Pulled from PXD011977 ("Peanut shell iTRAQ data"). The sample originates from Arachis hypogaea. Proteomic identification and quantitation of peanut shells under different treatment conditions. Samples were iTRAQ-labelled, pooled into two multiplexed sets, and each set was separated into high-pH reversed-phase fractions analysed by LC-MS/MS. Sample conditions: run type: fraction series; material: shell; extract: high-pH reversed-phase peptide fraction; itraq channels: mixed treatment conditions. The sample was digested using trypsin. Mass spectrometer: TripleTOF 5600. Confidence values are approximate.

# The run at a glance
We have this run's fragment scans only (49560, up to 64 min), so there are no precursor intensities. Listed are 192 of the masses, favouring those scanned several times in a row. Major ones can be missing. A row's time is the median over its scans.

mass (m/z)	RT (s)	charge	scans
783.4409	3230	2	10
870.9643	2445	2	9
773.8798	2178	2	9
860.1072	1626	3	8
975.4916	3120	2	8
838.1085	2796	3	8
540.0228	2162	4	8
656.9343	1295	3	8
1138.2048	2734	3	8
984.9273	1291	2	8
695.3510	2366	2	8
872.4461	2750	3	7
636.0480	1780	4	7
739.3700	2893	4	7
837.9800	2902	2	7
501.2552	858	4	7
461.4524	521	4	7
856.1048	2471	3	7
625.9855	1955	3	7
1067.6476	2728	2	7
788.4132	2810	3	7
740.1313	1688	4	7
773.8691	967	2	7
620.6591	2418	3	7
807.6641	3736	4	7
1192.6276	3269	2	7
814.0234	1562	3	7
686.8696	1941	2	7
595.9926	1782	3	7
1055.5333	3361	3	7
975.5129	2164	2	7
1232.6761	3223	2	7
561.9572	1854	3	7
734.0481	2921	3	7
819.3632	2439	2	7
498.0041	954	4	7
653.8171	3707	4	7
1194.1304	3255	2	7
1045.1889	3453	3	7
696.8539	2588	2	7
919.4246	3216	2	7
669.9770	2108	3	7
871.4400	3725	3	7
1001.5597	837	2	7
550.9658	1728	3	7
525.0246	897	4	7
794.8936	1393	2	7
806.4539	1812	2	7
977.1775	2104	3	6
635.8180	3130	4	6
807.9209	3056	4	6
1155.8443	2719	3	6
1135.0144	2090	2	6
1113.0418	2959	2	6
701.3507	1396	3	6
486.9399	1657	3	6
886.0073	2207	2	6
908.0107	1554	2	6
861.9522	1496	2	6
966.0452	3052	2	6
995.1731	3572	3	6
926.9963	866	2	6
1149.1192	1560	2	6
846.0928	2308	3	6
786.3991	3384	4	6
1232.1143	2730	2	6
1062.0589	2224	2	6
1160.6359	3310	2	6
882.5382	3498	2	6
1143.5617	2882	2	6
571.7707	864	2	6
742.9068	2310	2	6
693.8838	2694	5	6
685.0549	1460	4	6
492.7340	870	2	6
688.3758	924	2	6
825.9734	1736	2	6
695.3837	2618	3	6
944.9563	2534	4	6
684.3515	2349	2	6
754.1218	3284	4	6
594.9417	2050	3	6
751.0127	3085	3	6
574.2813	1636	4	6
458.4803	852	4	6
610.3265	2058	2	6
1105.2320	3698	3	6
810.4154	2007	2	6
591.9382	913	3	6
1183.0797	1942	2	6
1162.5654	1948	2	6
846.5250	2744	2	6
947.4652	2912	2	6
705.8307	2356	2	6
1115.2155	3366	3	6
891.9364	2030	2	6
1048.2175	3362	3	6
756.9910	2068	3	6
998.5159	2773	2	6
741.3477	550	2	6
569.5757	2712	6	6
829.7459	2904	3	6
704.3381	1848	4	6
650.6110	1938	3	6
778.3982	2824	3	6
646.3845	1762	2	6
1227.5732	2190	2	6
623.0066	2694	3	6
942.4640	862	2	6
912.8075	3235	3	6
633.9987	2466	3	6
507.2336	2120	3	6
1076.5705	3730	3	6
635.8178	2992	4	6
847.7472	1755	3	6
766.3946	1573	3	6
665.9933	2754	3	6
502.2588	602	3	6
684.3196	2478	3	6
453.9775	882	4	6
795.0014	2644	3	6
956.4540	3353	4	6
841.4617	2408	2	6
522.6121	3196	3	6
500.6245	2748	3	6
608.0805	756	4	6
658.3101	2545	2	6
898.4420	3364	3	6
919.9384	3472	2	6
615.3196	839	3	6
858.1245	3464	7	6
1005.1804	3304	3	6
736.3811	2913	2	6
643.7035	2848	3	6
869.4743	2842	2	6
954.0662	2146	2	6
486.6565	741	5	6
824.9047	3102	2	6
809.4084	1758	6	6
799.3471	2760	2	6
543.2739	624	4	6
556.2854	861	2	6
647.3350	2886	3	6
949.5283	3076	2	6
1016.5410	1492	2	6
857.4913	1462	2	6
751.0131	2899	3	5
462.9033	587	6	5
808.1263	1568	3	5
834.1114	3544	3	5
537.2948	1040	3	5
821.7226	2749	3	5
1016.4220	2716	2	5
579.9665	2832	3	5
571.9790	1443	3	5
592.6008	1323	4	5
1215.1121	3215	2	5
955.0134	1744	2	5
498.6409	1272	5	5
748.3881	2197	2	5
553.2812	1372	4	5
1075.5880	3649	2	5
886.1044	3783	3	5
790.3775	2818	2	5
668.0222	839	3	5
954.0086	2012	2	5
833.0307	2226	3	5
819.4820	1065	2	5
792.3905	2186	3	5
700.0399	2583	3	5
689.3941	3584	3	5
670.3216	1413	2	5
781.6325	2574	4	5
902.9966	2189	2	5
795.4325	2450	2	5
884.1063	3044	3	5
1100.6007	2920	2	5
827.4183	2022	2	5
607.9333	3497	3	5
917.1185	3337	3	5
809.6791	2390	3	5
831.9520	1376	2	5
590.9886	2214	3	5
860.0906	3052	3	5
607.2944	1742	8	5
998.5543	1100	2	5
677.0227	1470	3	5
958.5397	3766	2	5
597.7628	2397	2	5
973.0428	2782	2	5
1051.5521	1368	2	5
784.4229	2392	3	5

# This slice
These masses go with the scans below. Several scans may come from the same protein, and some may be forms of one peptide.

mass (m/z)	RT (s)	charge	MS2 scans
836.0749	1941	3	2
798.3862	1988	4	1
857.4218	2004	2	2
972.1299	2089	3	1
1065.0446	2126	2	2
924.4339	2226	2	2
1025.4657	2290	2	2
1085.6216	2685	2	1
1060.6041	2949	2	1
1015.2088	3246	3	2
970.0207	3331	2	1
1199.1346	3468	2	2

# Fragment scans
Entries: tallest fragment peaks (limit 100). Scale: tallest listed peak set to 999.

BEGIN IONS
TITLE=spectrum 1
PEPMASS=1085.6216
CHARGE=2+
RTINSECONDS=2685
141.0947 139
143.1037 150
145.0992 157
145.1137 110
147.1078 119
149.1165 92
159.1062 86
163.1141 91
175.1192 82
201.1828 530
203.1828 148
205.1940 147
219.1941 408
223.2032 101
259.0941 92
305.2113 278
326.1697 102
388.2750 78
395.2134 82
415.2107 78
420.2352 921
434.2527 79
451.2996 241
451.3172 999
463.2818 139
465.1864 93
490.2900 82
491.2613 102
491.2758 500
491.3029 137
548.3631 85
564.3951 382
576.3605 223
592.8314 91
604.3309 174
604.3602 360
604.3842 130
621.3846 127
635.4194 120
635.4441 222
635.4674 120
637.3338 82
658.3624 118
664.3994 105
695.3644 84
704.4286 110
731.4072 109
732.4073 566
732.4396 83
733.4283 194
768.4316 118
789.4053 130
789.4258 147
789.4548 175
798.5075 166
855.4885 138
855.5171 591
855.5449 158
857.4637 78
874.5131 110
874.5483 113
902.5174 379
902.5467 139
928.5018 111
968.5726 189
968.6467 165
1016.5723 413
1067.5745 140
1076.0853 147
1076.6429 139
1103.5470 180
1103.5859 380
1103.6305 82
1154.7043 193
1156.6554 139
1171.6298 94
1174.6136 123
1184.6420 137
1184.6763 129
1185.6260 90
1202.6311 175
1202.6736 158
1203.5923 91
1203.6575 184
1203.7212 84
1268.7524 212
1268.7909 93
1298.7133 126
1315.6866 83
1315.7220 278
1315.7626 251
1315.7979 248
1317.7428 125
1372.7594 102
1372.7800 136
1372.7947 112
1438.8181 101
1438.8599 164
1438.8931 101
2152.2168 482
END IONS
Potential peptides:
1. [iTRAQ8plex]-DALQGLNSVIGYAIK[iTRAQ8plex] (confident, 99%)
Source protein: diaminopimelate decarboxylase (Ahy_B10g105507, A0A444X8L1)
Peak annotations:
* 305.2113 = intact tag
* 420.2352 = b1
* 451.3172 = y1
* 463.2818 = a2
* 491.2758 = b2
* 564.3951 = y2
* 576.3605 = a3
* 604.3602 = b3
* 635.4441 = y3
* 704.4286 = a4
* 732.4073 = b4
* 789.4548 = b5
* 798.5075 = y4
* 855.5171 = y5
* 902.5174 = b6
* 968.5726 = y6
* 1016.5723 = b7
* 1076.6429 = p-18(2+)
* 1103.5859 = b8
* 1154.7043 = y8
* 1184.6420 = b9-18
* 1185.6260 = b9-17
* 1202.6736 = b9
* 1203.6575 = b9 M+1
* 1268.7524 = y9
* 1298.7133 = b10-17
* 1315.7626 = b10
* 1372.7800 = b11
* 1438.8599 = y11

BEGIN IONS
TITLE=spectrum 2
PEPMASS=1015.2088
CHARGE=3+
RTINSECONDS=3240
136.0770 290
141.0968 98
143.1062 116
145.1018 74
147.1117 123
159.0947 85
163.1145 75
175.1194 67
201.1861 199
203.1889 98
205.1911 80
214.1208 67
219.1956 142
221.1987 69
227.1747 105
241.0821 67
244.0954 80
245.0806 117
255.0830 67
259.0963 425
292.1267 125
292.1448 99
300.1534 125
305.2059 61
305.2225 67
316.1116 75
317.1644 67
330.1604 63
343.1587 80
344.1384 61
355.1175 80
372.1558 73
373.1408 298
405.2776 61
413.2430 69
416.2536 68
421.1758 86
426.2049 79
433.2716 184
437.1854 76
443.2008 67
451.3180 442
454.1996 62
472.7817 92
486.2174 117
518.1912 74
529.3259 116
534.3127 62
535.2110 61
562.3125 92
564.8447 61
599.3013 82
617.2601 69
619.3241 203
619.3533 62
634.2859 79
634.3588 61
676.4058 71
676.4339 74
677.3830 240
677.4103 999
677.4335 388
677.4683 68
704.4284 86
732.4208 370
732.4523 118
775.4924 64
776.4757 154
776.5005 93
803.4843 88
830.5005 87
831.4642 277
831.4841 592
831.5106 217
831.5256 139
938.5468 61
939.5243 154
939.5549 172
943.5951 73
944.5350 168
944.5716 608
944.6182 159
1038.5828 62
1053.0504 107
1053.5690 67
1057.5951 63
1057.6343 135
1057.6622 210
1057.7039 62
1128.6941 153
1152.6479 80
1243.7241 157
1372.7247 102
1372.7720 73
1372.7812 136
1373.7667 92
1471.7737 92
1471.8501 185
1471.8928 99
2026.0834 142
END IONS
Potential peptides:
1. [iTRAQ8plex]-QEGLVLLADEVYQENVYVPEK[iTRAQ8plex] (confident, 99%)
Source protein: alanine transaminase (Ahy_A02g009562, A0A445EHH3)
Peak annotations:
* 136.0770 = immonium Y
* 300.1534 = EGL internal
* 316.1116 = ADE internal
* 343.1587 = ENV internal
* 372.1558 = QEN internal
* 405.2776 = a1
* 413.2430 = LLAD internal
* 421.1758 = YQE internal
* 433.2716 = b1
* 451.3180 = y1
* 534.3127 = a2
* 535.2110 = YQEN internal
* 562.3125 = b2
* 619.3241 = b3
* 677.4103 = y3
* 704.4284 = a4
* 732.4208 = b4
* 776.4757 = y4
* 803.4843 = a5
* 831.4841 = b5
* 939.5549 = y5
* 944.5716 = b6
* 1057.6622 = b7
* 1128.6941 = b8
* 1152.6479 = y7
* 1243.7241 = b9
* 1372.7720 = b10
* 1373.7667 = b10 M+1
* 1471.8501 = b11

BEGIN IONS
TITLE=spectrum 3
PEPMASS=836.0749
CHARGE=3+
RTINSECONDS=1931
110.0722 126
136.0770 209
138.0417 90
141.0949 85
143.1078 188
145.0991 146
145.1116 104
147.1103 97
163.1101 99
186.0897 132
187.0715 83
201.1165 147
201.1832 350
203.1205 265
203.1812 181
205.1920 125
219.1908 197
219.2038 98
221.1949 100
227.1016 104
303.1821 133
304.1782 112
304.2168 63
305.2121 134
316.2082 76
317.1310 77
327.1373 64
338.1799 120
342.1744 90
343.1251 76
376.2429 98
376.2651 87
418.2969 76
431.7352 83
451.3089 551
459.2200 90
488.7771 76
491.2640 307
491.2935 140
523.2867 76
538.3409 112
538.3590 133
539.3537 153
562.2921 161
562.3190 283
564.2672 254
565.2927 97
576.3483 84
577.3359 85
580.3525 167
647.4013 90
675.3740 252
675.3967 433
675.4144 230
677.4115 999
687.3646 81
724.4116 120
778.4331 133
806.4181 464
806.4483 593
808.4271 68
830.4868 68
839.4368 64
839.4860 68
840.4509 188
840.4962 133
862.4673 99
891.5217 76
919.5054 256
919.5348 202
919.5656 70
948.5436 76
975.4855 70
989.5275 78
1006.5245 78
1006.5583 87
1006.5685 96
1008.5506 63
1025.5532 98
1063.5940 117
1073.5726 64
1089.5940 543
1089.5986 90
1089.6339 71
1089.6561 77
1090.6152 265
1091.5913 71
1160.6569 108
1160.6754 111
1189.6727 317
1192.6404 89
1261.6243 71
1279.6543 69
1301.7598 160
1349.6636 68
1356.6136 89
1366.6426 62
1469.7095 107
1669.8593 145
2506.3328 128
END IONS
Potential peptides:
1. [iTRAQ8plex]-ADALMLSGESAMGQYPEK[iTRAQ8plex] (confident, 99%)
Source protein: Pyruvate kinase (Ahy_A02g005459, A0A445E6P7)
Peak annotations:
* 136.0770 = immonium Y
* 305.2121 = intact tag
* 317.1310 = MGQ internal
* 376.2429 = b1
* 451.3089 = y1
* 491.2640 = b2
* 562.3190 = b3
* 580.3525 = y2
* 647.4013 = a4
* 675.3967 = b4
* 677.4115 = y3
* 806.4483 = b5
* 840.4962 = y4
* 891.5217 = a6
* 919.5348 = b6
* 1006.5583 = b7
* 1008.5506 = y6-17
* 1025.5532 = y6
* 1063.5940 = b8
* 1192.6404 = b9
* 1261.6243 = b10-18
* 1279.6543 = b10

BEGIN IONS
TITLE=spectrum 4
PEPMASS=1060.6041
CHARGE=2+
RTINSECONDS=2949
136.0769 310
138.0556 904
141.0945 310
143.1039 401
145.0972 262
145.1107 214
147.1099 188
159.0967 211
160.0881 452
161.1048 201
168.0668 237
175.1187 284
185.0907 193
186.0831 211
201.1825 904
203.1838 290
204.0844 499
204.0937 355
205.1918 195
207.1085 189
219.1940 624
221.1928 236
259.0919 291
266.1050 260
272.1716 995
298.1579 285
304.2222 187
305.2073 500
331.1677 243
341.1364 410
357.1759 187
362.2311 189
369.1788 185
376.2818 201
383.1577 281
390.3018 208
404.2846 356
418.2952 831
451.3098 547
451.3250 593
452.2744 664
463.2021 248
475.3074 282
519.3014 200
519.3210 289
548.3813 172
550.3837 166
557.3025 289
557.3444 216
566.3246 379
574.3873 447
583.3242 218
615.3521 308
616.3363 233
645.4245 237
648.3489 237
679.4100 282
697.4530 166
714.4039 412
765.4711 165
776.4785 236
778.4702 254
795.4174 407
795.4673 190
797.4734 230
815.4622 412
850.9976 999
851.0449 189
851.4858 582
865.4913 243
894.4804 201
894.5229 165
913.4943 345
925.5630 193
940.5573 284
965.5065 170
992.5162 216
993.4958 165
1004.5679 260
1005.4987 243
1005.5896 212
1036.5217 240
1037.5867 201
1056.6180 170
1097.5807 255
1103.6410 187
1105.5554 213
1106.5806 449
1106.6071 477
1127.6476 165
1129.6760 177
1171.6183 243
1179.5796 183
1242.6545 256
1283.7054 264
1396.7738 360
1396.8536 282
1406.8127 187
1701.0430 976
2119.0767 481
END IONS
Potential peptides:
1. [iTRAQ8plex]-FYVTLQDAITNVK[iTRAQ8plex] (probable, 90%)
Source protein: BRO1 domain-containing protein (Ahy_A09g042126, A0A445BEV0)
Peak annotations:
* 136.0769 = immonium Y
* 305.2073 = intact tag
* 451.3250 = y1
* 452.2744 = b1
* 475.3074 = y6(2+)
* 550.3837 = y2
* 615.3521 = b2
* 714.4039 = b3
* 765.4711 = y4
* 797.4734 = b4-18
* 815.4622 = b4
* 1056.6180 = b6
* 1171.6183 = b7
* 1242.6545 = b8
* 1406.8127 = y10

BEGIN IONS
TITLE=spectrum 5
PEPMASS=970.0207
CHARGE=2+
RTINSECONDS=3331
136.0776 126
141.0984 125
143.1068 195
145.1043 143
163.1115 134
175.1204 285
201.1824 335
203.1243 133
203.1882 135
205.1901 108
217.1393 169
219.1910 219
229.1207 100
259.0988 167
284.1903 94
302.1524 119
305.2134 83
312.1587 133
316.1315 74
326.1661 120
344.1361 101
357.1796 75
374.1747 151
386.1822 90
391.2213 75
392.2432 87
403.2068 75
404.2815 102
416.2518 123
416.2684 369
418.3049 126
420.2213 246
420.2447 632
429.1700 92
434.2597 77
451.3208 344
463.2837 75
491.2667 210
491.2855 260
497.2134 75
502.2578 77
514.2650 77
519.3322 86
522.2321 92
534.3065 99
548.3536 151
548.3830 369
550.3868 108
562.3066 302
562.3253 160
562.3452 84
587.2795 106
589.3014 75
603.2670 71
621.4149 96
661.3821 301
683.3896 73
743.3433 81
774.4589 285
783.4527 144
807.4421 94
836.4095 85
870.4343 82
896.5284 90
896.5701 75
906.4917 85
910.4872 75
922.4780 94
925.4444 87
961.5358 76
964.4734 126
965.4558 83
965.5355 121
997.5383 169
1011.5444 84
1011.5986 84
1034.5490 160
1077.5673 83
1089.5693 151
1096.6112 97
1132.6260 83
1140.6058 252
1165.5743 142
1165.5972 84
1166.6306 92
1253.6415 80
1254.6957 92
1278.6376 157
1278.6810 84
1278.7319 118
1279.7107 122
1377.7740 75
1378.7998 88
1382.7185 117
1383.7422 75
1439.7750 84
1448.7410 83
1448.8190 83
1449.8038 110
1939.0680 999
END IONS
Potential peptides:
1. [iTRAQ8plex]-DAAVIMINYIDQIR (confident, 99%)
Source protein: diaminopimelate decarboxylase (Ahy_B10g105507, A0A444X8L1)
Peak annotations:
* 136.0776 = immonium Y
* 175.1204 = y1
* 305.2134 = intact tag
* 357.1796 = IDQ internal
* 392.2432 = a1
* 416.2684 = y3
* 420.2447 = b1
* 463.2837 = a2
* 491.2855 = b2
* 514.2650 = y4-17
* 522.2321 = MINY internal
* 534.3065 = a3
* 562.3066 = b3
* 661.3821 = b4
* 774.4589 = b5
* 807.4421 = y6
* 961.5358 = p-17(2+)
* 1034.5490 = y8
* 1132.6260 = b8
* 1165.5972 = y9
* 1278.6810 = y10
* 1377.7740 = y11
* 1378.7998 = y11 M+1
* 1448.8190 = y12
* 1449.8038 = y12 M+1
* 1939.0680 = p
Looks chimeric with: [iTRAQ8plex]-LTYTLDEIEGPFEVSSDGTVK[iTRAQ8plex] (3+), giving y1 451.3208, y2 550.3868, b4 783.4527, y7 997.5383, y8 1096.6112, b7 1140.6058, b10 1439.7750

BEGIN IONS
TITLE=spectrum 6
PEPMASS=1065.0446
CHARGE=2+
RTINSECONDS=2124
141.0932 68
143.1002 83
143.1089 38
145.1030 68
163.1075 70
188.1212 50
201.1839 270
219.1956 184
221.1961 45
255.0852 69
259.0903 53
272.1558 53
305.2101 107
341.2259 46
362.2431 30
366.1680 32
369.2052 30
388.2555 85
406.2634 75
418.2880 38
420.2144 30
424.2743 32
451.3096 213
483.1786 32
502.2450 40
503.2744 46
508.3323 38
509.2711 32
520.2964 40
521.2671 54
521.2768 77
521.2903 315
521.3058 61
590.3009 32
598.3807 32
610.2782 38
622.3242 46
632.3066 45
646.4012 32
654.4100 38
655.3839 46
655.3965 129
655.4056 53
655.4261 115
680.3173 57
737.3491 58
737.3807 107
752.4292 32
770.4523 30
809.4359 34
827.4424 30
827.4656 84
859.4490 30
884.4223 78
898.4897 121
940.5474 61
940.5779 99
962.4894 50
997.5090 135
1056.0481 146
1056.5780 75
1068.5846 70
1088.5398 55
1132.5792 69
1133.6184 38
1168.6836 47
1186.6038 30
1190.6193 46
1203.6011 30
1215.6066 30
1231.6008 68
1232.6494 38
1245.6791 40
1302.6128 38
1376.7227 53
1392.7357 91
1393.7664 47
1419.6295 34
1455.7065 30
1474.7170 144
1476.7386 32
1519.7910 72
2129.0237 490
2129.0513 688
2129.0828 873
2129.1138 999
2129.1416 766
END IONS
Potential peptides:
1. [iTRAQ8plex]-TN[Deamidated]TDFLAYAGDGFK[iTRAQ8plex] (confident, 99%)
Source protein: a variant or close relative of 23 kDa subunit of oxygen evolving system of photosystem II (Ahy_A07g035371, A0A445CDV1)
Peak annotations:
* 305.2101 = intact tag
* 406.2634 = b1
* 451.3096 = y1
* 503.2744 = b2-18
* 521.2903 = b2
* 598.3807 = y2
* 622.3242 = b3
* 655.4056 = y3
* 737.3491 = b4
* 752.4292 = y4-18
* 770.4523 = y4
* 809.4359 = y5-18
* 827.4656 = y5
* 884.4223 = b5
* 898.4897 = y6
* 997.5090 = b6
* 1056.0481 = p-18(2+)
* 1056.5780 = p-17(2+)
* 1068.5846 = b7
* 1132.5792 = y8
* 1203.6011 = a8
* 1231.6008 = b8
* 1245.6791 = y9
* 1302.6128 = b9
* 1392.7357 = y10
* 1474.7170 = b11
* 2129.0828 = p

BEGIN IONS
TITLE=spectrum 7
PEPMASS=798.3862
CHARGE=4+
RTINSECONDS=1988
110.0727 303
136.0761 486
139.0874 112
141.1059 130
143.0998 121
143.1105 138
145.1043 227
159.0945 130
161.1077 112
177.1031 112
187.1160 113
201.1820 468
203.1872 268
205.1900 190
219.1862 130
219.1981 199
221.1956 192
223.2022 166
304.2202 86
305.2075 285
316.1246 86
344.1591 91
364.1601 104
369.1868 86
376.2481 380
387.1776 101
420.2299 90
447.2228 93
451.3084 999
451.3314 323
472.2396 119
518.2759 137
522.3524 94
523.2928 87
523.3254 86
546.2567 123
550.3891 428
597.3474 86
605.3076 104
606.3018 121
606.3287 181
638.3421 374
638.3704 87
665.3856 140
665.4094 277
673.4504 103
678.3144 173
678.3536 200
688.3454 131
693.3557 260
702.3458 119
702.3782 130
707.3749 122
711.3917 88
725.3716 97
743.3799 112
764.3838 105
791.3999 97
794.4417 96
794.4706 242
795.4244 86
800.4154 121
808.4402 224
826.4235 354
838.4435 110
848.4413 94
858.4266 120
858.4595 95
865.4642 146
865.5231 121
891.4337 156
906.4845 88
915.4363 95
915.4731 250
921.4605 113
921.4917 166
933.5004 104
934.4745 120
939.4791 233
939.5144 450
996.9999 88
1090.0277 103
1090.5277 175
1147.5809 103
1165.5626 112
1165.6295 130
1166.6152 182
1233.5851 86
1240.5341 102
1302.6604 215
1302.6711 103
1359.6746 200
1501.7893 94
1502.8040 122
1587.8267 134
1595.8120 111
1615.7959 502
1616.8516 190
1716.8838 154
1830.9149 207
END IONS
Potential peptides:
1. [iTRAQ8plex]-AFDSTLPEHTVNVNYEGFAEDVK[iTRAQ8plex] (confident, 99%)
Source protein: Pyruvate kinase (Ahy_A02g005459, A0A445E6P7)
Peak annotations:
* 110.0727 = immonium H
* 136.0761 = immonium Y
* 305.2075 = intact tag
* 364.1601 = PEH internal
* 376.2481 = b1
* 451.3084 = y1
* 523.3254 = b2
* 550.3891 = y2
* 638.3421 = b3
* 665.4094 = y3
* 678.3144 = PEHTVN internal
* 693.3557 = b10-18(2+)
* 702.3458 = b10(2+)
* 707.3749 = b4-18
* 725.3716 = b4
* 794.4417 = y4
* 800.4154 = b12-17(2+)
* 808.4402 = b5-18
* 826.4235 = b5
* 848.4413 = y5-17
* 858.4595 = b13(2+)
* 865.4642 = y5
* 906.4845 = b14-18(2+)
* 915.4731 = b14(2+)
* 921.4917 = b6-18
* 939.5144 = b6
* 996.9999 = b15(2+)
* 1090.0277 = b17(2+)
* 1090.5277 = b17(2+) M+1
* 1147.5809 = b8-18
* 1165.6295 = b8
* 1166.6152 = b8 M+1
* 1233.5851 = y19(2+)
* 1302.6604 = b9
* 1502.8040 = b11
* 1595.8120 = p(2+)
* 1616.8516 = b12

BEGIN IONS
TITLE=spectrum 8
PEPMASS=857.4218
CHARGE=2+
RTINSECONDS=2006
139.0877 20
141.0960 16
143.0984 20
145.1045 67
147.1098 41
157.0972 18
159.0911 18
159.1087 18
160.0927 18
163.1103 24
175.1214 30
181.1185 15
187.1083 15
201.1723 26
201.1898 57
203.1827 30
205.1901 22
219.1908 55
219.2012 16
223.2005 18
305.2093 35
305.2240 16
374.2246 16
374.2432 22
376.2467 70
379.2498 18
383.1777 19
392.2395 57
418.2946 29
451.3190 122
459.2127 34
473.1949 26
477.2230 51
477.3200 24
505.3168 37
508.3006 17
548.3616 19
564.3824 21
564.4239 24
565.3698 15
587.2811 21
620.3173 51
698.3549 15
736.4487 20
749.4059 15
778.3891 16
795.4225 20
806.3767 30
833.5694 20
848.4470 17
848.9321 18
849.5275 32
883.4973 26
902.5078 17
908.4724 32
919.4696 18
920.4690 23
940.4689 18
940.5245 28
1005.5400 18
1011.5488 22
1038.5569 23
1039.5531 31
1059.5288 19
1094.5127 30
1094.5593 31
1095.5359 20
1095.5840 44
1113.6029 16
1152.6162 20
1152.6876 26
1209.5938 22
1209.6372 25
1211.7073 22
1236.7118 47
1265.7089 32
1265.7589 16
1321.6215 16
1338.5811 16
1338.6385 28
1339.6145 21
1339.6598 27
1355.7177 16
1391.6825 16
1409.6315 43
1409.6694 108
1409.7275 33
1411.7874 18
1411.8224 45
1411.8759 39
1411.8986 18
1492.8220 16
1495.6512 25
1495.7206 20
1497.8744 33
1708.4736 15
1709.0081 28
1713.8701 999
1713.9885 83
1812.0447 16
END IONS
Potential peptides:
1. [iTRAQ8plex]-AEDGEIWTFSVR (probable, 90%)
Source protein: Pyruvate kinase (Ahy_A02g005459, A0A445E6P7)
Peak annotations:
* 159.0911 = immonium W
* 175.1214 = y1
* 305.2093 = intact tag
* 376.2467 = b1
* 508.3006 = y4
* 620.3173 = b3
* 778.3891 = y6-17
* 795.4225 = y6
* 806.3767 = b5
* 848.4470 = p-18(2+)
* 848.9321 = p-17(2+)
* 908.4724 = y7
* 919.4696 = b6
* 1094.5593 = y9
* 1209.5938 = y10
* 1321.6215 = y11-17
* 1338.6385 = y11
* 1339.6598 = y11 M+1
* 1713.8701 = p

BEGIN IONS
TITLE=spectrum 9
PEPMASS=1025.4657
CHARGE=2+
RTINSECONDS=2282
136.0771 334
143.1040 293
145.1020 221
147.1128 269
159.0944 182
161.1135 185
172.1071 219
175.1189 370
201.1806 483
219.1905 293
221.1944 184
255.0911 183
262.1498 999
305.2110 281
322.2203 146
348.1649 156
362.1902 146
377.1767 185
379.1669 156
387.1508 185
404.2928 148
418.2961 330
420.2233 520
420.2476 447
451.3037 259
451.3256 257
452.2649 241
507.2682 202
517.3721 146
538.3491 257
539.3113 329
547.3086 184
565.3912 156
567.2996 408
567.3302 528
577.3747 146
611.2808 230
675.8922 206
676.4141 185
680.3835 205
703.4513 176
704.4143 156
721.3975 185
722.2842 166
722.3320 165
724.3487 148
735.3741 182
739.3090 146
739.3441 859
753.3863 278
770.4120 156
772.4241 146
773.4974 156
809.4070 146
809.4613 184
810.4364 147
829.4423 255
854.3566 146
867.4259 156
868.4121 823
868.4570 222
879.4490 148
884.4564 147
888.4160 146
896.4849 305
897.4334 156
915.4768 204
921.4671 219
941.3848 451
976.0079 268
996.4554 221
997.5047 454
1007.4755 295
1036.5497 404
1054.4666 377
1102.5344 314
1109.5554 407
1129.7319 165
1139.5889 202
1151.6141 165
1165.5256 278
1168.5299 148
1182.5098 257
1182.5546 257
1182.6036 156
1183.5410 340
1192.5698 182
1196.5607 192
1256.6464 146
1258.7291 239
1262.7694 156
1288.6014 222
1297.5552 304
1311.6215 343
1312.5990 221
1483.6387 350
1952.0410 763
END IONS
Potential peptides:
1. [iTRAQ8plex]-DFWDQISDQSFDSR (confident, 99%)
Source protein: EF-hand domain-containing protein (Ahy_B06g084887, A0A444YSZ8)
Peak annotations:
* 159.0944 = immonium W
* 175.1189 = y1
* 262.1498 = y2
* 305.2110 = intact tag
* 377.1767 = y3
* 420.2476 = b1
* 539.3113 = a2
* 567.2996 = b2
* 611.2808 = y5
* 722.3320 = y6-17
* 735.3741 = b3-18
* 739.3441 = y6
* 753.3863 = b3
* 854.3566 = y7
* 868.4121 = b4
* 941.3848 = y8
* 996.4554 = b5
* 1054.4666 = y9
* 1109.5554 = b6
* 1165.5256 = y10-17
* 1182.5546 = y10
* 1183.5410 = y10 M+1
* 1196.5607 = b7
* 1297.5552 = y11
* 1311.6215 = b8
* 1483.6387 = y12

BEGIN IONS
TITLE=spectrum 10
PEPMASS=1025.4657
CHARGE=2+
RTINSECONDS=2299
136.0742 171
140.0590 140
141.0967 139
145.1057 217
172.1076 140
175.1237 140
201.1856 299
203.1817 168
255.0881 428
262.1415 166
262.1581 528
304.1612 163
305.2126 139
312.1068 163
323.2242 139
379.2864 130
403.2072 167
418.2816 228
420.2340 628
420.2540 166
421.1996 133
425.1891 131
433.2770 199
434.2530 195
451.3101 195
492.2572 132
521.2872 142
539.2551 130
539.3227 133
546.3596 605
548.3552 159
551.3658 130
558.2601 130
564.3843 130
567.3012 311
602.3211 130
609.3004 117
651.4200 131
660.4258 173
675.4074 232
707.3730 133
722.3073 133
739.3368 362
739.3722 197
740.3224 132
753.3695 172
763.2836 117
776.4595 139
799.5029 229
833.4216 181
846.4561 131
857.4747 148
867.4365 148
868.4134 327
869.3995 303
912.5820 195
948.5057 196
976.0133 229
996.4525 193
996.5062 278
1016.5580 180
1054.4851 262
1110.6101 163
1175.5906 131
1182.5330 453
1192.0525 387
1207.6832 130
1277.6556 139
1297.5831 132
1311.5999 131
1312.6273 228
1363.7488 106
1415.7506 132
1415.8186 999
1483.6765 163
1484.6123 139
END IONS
The same precursor as scan 9 and at about the same time. Recurring here: that scan's b4, b5, b8, y1, y6, y9, y10 and y11.
Potential peptides:
1. [iTRAQ8plex]-DFWDQISDQSFDSR (confident, 99%)
Source protein: EF-hand domain-containing protein (Ahy_B06g084887, A0A444YSZ8)
Peak annotations:
* 175.1237 = y1
* 262.1581 = y2
* 305.2126 = intact tag
* 420.2340 = b1
* 539.3227 = a2
* 567.3012 = b2
* 722.3073 = y6-17
* 739.3368 = y6
* 753.3695 = b3
* 868.4134 = b4
* 996.4525 = b5
* 1054.4851 = y9
* 1182.5330 = y10
* 1297.5831 = y11
* 1311.5999 = b8
* 1483.6765 = y12

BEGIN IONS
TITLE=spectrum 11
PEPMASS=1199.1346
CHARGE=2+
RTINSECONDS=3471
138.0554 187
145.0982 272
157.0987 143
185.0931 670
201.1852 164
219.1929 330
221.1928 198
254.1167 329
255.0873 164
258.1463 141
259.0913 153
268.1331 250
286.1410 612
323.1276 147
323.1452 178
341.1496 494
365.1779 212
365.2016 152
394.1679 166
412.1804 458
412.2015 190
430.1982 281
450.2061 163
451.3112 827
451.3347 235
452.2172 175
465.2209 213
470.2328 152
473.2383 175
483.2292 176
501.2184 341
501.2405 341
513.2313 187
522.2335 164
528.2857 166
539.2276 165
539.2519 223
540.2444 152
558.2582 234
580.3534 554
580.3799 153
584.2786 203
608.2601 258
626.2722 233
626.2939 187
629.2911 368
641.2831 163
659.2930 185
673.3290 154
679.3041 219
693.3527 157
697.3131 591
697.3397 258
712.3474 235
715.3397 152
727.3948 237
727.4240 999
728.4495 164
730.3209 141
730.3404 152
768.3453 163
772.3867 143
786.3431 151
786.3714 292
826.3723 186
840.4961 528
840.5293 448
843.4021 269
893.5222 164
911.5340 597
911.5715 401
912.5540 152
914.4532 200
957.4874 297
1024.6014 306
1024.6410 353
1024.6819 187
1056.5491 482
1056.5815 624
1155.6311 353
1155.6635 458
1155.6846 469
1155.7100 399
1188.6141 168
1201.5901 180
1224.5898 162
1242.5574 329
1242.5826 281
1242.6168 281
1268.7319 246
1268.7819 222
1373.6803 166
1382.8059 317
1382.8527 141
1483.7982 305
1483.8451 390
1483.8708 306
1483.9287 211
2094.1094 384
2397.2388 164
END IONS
Potential peptides:
1. [Acetyl]-AATPSSSAAGATNIMLAIFEK[iTRAQ8plex] (confident, 99%)
Source protein: BRO1 domain-containing protein (Ahy_A09g042126, A0A445BEV0)
Peak annotations:
* 157.0987 = a2
* 185.0931 = b2
* 258.1463 = a3
* 268.1331 = b3-18
* 286.1410 = b3
* 365.1779 = b4-18
* 430.1982 = PSSSA internal
* 451.3112 = y1
* 452.2172 = b5-18
* 470.2328 = b5
* 501.2405 = PSSSAA internal
* 539.2519 = b6-18
* 580.3534 = y2
* 626.2722 = b7-18
* 697.3131 = b8-18
* 715.3397 = b8
* 727.4240 = y3
* 768.3453 = b9-18
* 786.3714 = b9
* 840.5293 = y4
* 843.4021 = b10
* 893.5222 = y5-18
* 911.5340 = y5
* 914.4532 = b11
* 1024.6410 = y6
* 1056.5815 = y18(2+)
* 1155.6846 = y7
* 1224.5898 = b14-18
* 1242.5826 = b14
* 1268.7819 = y8
* 1373.6803 = b15
* 1382.8059 = y9
* 1483.8451 = y10
* 2094.1094 = y18-18

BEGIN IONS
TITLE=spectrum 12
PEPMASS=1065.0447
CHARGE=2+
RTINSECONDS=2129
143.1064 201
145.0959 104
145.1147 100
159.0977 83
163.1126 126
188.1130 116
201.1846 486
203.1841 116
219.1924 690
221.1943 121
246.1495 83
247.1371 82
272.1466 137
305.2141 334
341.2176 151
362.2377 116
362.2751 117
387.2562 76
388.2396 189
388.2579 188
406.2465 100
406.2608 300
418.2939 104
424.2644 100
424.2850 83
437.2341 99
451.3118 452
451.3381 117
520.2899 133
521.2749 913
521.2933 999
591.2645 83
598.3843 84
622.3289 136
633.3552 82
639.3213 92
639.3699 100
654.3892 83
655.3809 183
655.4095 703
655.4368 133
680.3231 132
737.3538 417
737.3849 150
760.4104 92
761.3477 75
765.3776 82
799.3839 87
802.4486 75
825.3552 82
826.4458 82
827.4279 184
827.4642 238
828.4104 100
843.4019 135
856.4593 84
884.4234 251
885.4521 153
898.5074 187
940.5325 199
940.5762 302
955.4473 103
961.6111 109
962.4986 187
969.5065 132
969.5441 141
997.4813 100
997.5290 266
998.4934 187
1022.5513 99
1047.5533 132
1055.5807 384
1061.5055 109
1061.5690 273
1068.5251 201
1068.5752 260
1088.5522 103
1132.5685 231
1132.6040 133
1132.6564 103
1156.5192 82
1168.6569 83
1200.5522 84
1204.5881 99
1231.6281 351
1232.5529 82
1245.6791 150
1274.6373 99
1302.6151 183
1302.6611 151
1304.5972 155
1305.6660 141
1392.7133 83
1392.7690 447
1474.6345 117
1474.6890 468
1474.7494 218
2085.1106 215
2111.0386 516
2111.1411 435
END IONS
The same precursor as scan 6 and at about the same time. The peaks in common include that scan's b11, y1, y2, y3, y5, y6, y8 and y9.
Potential peptides:
1. [iTRAQ8plex]-TN[Deamidated]TDFLAYAGDGFK[iTRAQ8plex] (confident, 99%)
Source protein: a variant or close relative of 23 kDa subunit of oxygen evolving system of photosystem II (Ahy_A07g035371, A0A445CDV1)
Peak annotations:
* 305.2141 = intact tag
* 406.2608 = b1
* 451.3118 = y1
* 521.2933 = b2
* 598.3843 = y2
* 622.3289 = b3
* 655.4095 = y3
* 737.3538 = b4
* 827.4642 = y5
* 884.4234 = b5
* 898.5074 = y6
* 997.5290 = b6
* 1061.5690 = y7
* 1068.5752 = b7
* 1132.6040 = y8
* 1231.6281 = b8
* 1245.6791 = y9
* 1302.6611 = b9
* 1392.7690 = y10
* 1474.6890 = b11

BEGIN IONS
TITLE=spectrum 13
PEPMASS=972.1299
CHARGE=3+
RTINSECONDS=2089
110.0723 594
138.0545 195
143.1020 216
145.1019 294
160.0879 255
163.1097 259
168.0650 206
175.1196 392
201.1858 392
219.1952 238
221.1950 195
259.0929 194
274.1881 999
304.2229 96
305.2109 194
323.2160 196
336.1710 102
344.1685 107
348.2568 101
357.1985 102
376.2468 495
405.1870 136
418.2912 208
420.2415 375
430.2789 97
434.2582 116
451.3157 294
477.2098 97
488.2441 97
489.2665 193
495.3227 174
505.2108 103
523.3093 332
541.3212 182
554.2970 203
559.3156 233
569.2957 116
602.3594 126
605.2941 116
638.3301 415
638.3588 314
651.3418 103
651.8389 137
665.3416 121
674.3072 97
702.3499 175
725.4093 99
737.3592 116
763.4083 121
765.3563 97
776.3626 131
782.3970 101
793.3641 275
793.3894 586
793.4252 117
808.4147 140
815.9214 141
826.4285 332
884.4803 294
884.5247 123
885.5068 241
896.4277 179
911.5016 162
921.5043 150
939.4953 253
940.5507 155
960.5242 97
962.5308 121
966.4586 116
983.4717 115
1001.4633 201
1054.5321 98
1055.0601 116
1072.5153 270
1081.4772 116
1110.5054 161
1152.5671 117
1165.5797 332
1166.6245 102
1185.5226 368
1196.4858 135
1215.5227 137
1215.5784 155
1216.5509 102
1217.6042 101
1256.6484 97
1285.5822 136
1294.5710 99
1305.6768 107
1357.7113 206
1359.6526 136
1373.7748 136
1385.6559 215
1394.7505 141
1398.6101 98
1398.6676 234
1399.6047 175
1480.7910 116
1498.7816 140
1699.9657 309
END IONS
Potential peptides:
1. [iTRAQ8plex]-AFN[Deamidated]STLPEHTINVNYDGFAEDVR (confident, 98%)
Source protein: a variant or close relative of Pyruvate kinase (Ahy_A02g005459, A0A445E6P7)
Peak annotations:
* 110.0723 = immonium H
* 175.1196 = y1
* 274.1881 = y2
* 305.2109 = intact tag
* 348.2568 = a1
* 376.2468 = b1
* 495.3227 = a2
* 523.3093 = b2
* 638.3588 = b3
* 651.8389 = b9(2+)
* 702.3499 = b10(2+)
* 776.3626 = y7-17
* 793.3894 = y7
* 808.4147 = b5-18
* 815.9214 = b12(2+)
* 826.4285 = b5
* 921.5043 = b6-18
* 939.4953 = b6
* 966.4586 = p-17(3+)
* 1165.5797 = b8
* 1185.5226 = y10
* 1385.6559 = b10-18
* 1398.6101 = y12
* 1498.7816 = b11-18

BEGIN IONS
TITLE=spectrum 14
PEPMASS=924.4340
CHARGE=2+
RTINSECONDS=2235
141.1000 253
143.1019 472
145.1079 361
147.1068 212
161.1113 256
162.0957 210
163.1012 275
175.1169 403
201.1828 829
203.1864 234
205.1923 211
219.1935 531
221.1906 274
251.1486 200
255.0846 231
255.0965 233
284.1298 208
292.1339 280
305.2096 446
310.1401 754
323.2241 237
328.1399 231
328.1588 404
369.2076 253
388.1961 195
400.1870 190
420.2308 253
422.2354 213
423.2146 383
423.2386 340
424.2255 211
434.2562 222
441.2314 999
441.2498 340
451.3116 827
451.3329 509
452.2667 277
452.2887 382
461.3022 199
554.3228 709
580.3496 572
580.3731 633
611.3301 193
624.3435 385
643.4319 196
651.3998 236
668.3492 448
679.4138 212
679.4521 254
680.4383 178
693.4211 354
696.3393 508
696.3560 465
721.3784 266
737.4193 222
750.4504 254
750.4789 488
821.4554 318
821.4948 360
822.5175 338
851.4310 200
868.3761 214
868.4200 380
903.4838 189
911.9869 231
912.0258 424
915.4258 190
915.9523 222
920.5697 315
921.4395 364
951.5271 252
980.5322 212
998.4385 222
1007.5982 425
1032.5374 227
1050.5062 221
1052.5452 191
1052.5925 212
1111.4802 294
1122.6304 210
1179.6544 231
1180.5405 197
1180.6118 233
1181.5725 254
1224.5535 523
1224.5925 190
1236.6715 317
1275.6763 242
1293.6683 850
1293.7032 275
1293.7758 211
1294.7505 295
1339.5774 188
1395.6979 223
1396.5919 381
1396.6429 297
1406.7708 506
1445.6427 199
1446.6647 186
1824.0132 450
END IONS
Potential peptides:
1. [iTRAQ8plex]-FGDLNEAETNMFR (probable, 90%)
Source protein: PWWP domain-containing protein (Ahy_A05g023441, A0A445D3X3)
Peak annotations:
* 175.1169 = y1
* 305.2096 = intact tag
* 452.2887 = b1
* 624.3435 = b3
* 668.3492 = y5
* 737.4193 = b4
* 851.4310 = b5
* 868.4200 = y7
* 915.4258 = p-18(2+)
* 915.9523 = p-17(2+)
* 980.5322 = b6
* 1111.4802 = y9
* 1180.6118 = b8
* 1224.5535 = y10
* 1339.5774 = y11
* 1395.6979 = b10
* 1396.5919 = y12

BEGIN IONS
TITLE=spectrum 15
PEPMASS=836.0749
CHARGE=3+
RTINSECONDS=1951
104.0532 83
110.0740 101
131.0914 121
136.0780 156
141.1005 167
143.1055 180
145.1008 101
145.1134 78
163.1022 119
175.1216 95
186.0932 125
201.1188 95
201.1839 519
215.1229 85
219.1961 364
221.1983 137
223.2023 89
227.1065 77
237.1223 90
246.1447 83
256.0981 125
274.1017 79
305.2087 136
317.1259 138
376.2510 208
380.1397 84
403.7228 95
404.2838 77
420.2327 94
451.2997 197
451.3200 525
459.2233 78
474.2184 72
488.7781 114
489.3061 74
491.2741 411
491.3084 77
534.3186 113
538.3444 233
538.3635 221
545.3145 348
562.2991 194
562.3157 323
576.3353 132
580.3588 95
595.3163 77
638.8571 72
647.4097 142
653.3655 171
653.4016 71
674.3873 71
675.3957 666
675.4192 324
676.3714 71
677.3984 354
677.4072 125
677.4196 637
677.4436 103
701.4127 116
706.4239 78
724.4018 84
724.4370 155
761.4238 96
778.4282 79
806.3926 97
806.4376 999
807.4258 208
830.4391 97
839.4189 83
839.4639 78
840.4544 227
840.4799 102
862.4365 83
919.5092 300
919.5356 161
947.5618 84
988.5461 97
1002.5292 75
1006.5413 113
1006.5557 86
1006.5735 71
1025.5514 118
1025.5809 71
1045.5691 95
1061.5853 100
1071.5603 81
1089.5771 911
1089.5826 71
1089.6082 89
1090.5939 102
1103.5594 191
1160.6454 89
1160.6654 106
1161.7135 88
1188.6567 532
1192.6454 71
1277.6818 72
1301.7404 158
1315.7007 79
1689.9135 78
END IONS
The same precursor as scan 3 and at about the same time. Shared peaks include scan 3's b6, b7, b9, y1, y2, y3, y4 and y6.
Potential peptides:
1. [iTRAQ8plex]-ADALMLSGESAMGQYPEK[iTRAQ8plex] (confident, 99%)
Source protein: Pyruvate kinase (Ahy_A02g005459, A0A445E6P7)
Peak annotations:
* 104.0532 = immonium M
* 136.0780 = immonium Y
* 256.0981 = SGE-18 internal
* 274.1017 = SGE internal
* 305.2087 = intact tag
* 317.1259 = MGQ internal
* 376.2510 = b1
* 451.3200 = y1
* 491.2741 = b2
* 534.3186 = a3
* 562.3157 = b3
* 580.3588 = y2
* 647.4097 = a4
* 675.3957 = b4
* 677.4196 = y3
* 806.4376 = b5
* 830.4391 = p-17(3+)
* 840.4799 = y4
* 919.5356 = b6
* 988.5461 = b7-18
* 1006.5557 = b7
* 1025.5514 = y6
* 1045.5691 = b8-18
* 1192.6454 = b9

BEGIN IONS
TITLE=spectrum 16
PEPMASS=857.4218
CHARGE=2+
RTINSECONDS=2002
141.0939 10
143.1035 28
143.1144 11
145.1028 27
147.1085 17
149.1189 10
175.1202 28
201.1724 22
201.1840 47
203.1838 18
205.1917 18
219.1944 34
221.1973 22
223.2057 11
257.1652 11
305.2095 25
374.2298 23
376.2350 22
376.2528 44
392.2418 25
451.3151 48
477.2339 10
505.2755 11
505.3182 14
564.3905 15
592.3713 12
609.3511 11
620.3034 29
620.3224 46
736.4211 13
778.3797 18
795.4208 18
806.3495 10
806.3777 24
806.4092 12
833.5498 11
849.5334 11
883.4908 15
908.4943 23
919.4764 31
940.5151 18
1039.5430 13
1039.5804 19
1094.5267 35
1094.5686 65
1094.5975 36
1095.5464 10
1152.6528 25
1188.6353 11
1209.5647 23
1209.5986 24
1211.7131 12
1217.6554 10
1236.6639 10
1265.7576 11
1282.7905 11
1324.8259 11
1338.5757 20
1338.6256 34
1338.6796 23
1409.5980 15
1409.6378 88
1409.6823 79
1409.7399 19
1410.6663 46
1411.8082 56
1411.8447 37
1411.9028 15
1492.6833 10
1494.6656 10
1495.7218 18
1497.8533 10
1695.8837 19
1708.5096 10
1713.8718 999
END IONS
Same precursor as scan 8 and at about the same time. Recurring here: that scan's b3, b5, b6, y1, y6, y9, y10 and y11.
Potential peptides:
1. [iTRAQ8plex]-AEDGEIWTFSVR (probable, 90%)
Source protein: Pyruvate kinase (Ahy_A02g005459, A0A445E6P7)
Peak annotations:
* 175.1202 = y1
* 257.1652 = y2-17
* 305.2095 = intact tag
* 376.2528 = b1
* 620.3224 = b3
* 778.3797 = y6-17
* 795.4208 = y6
* 806.3777 = b5
* 908.4943 = y7
* 919.4764 = b6
* 1094.5686 = y9
* 1209.5986 = y10
* 1338.6256 = y11
* 1713.8718 = p

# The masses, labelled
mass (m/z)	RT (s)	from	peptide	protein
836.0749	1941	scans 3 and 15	[iTRAQ8plex]-ADALMLSGESAMGQYPEK[iTRAQ8plex]	Pyruvate kinase (A0A445E6P7)
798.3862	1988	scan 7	[iTRAQ8plex]-AFDSTLPEHTVNVNYEGFAEDVK[iTRAQ8plex]	Pyruvate kinase (A0A445E6P7)
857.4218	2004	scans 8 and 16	[iTRAQ8plex]-AEDGEIWTFSVR	Pyruvate kinase (A0A445E6P7)
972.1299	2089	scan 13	[iTRAQ8plex]-AFN[Deamidated]STLPEHTINVNYDGFAEDVR	a variant or close relative of Pyruvate kinase (A0A445E6P7)
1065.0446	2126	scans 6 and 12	[iTRAQ8plex]-TN[Deamidated]TDFLAYAGDGFK[iTRAQ8plex]	a variant or close relative of 23 kDa subunit of oxygen evolving system of photosystem II (A0A445CDV1)
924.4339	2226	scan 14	[iTRAQ8plex]-FGDLNEAETNMFR	PWWP domain-containing protein (A0A445D3X3)
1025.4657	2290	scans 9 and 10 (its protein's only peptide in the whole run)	[iTRAQ8plex]-DFWDQISDQSFDSR	EF-hand domain-containing protein (A0A444YSZ8) (rests on one peptide)
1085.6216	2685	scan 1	[iTRAQ8plex]-DALQGLNSVIGYAIK[iTRAQ8plex]	diaminopimelate decarboxylase (A0A444X8L1)
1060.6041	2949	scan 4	[iTRAQ8plex]-FYVTLQDAITNVK[iTRAQ8plex]	BRO1 domain-containing protein (A0A445BEV0)
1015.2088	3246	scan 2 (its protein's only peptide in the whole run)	[iTRAQ8plex]-QEGLVLLADEVYQENVYVPEK[iTRAQ8plex]	alanine transaminase (A0A445EHH3) (rests on one peptide)
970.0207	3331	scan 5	[iTRAQ8plex]-DAAVIMINYIDQIR	diaminopimelate decarboxylase (A0A444X8L1)
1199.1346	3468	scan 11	[Acetyl]-AATPSSSAAGATNIMLAIFEK[iTRAQ8plex]	BRO1 domain-containing protein (A0A445BEV0)

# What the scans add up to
- Scans 1 and 5: 2 peptides of diaminopimelate decarboxylase (Ahy_B10g105507, A0A444X8L1). These scans cover residues 114-128 and 283-296 of its 490 residues.
- Scans 3, 7, 8, 13, 15 and 16: 4 peptides of Pyruvate kinase (Ahy_A02g005459, A0A445E6P7) or of its close relatives.
- Scans 4 and 11: 2 peptides of BRO1 domain-containing protein (Ahy_A09g042126, A0A445BEV0). These scans cover residues 2-22 and 729-741 of its 905 residues.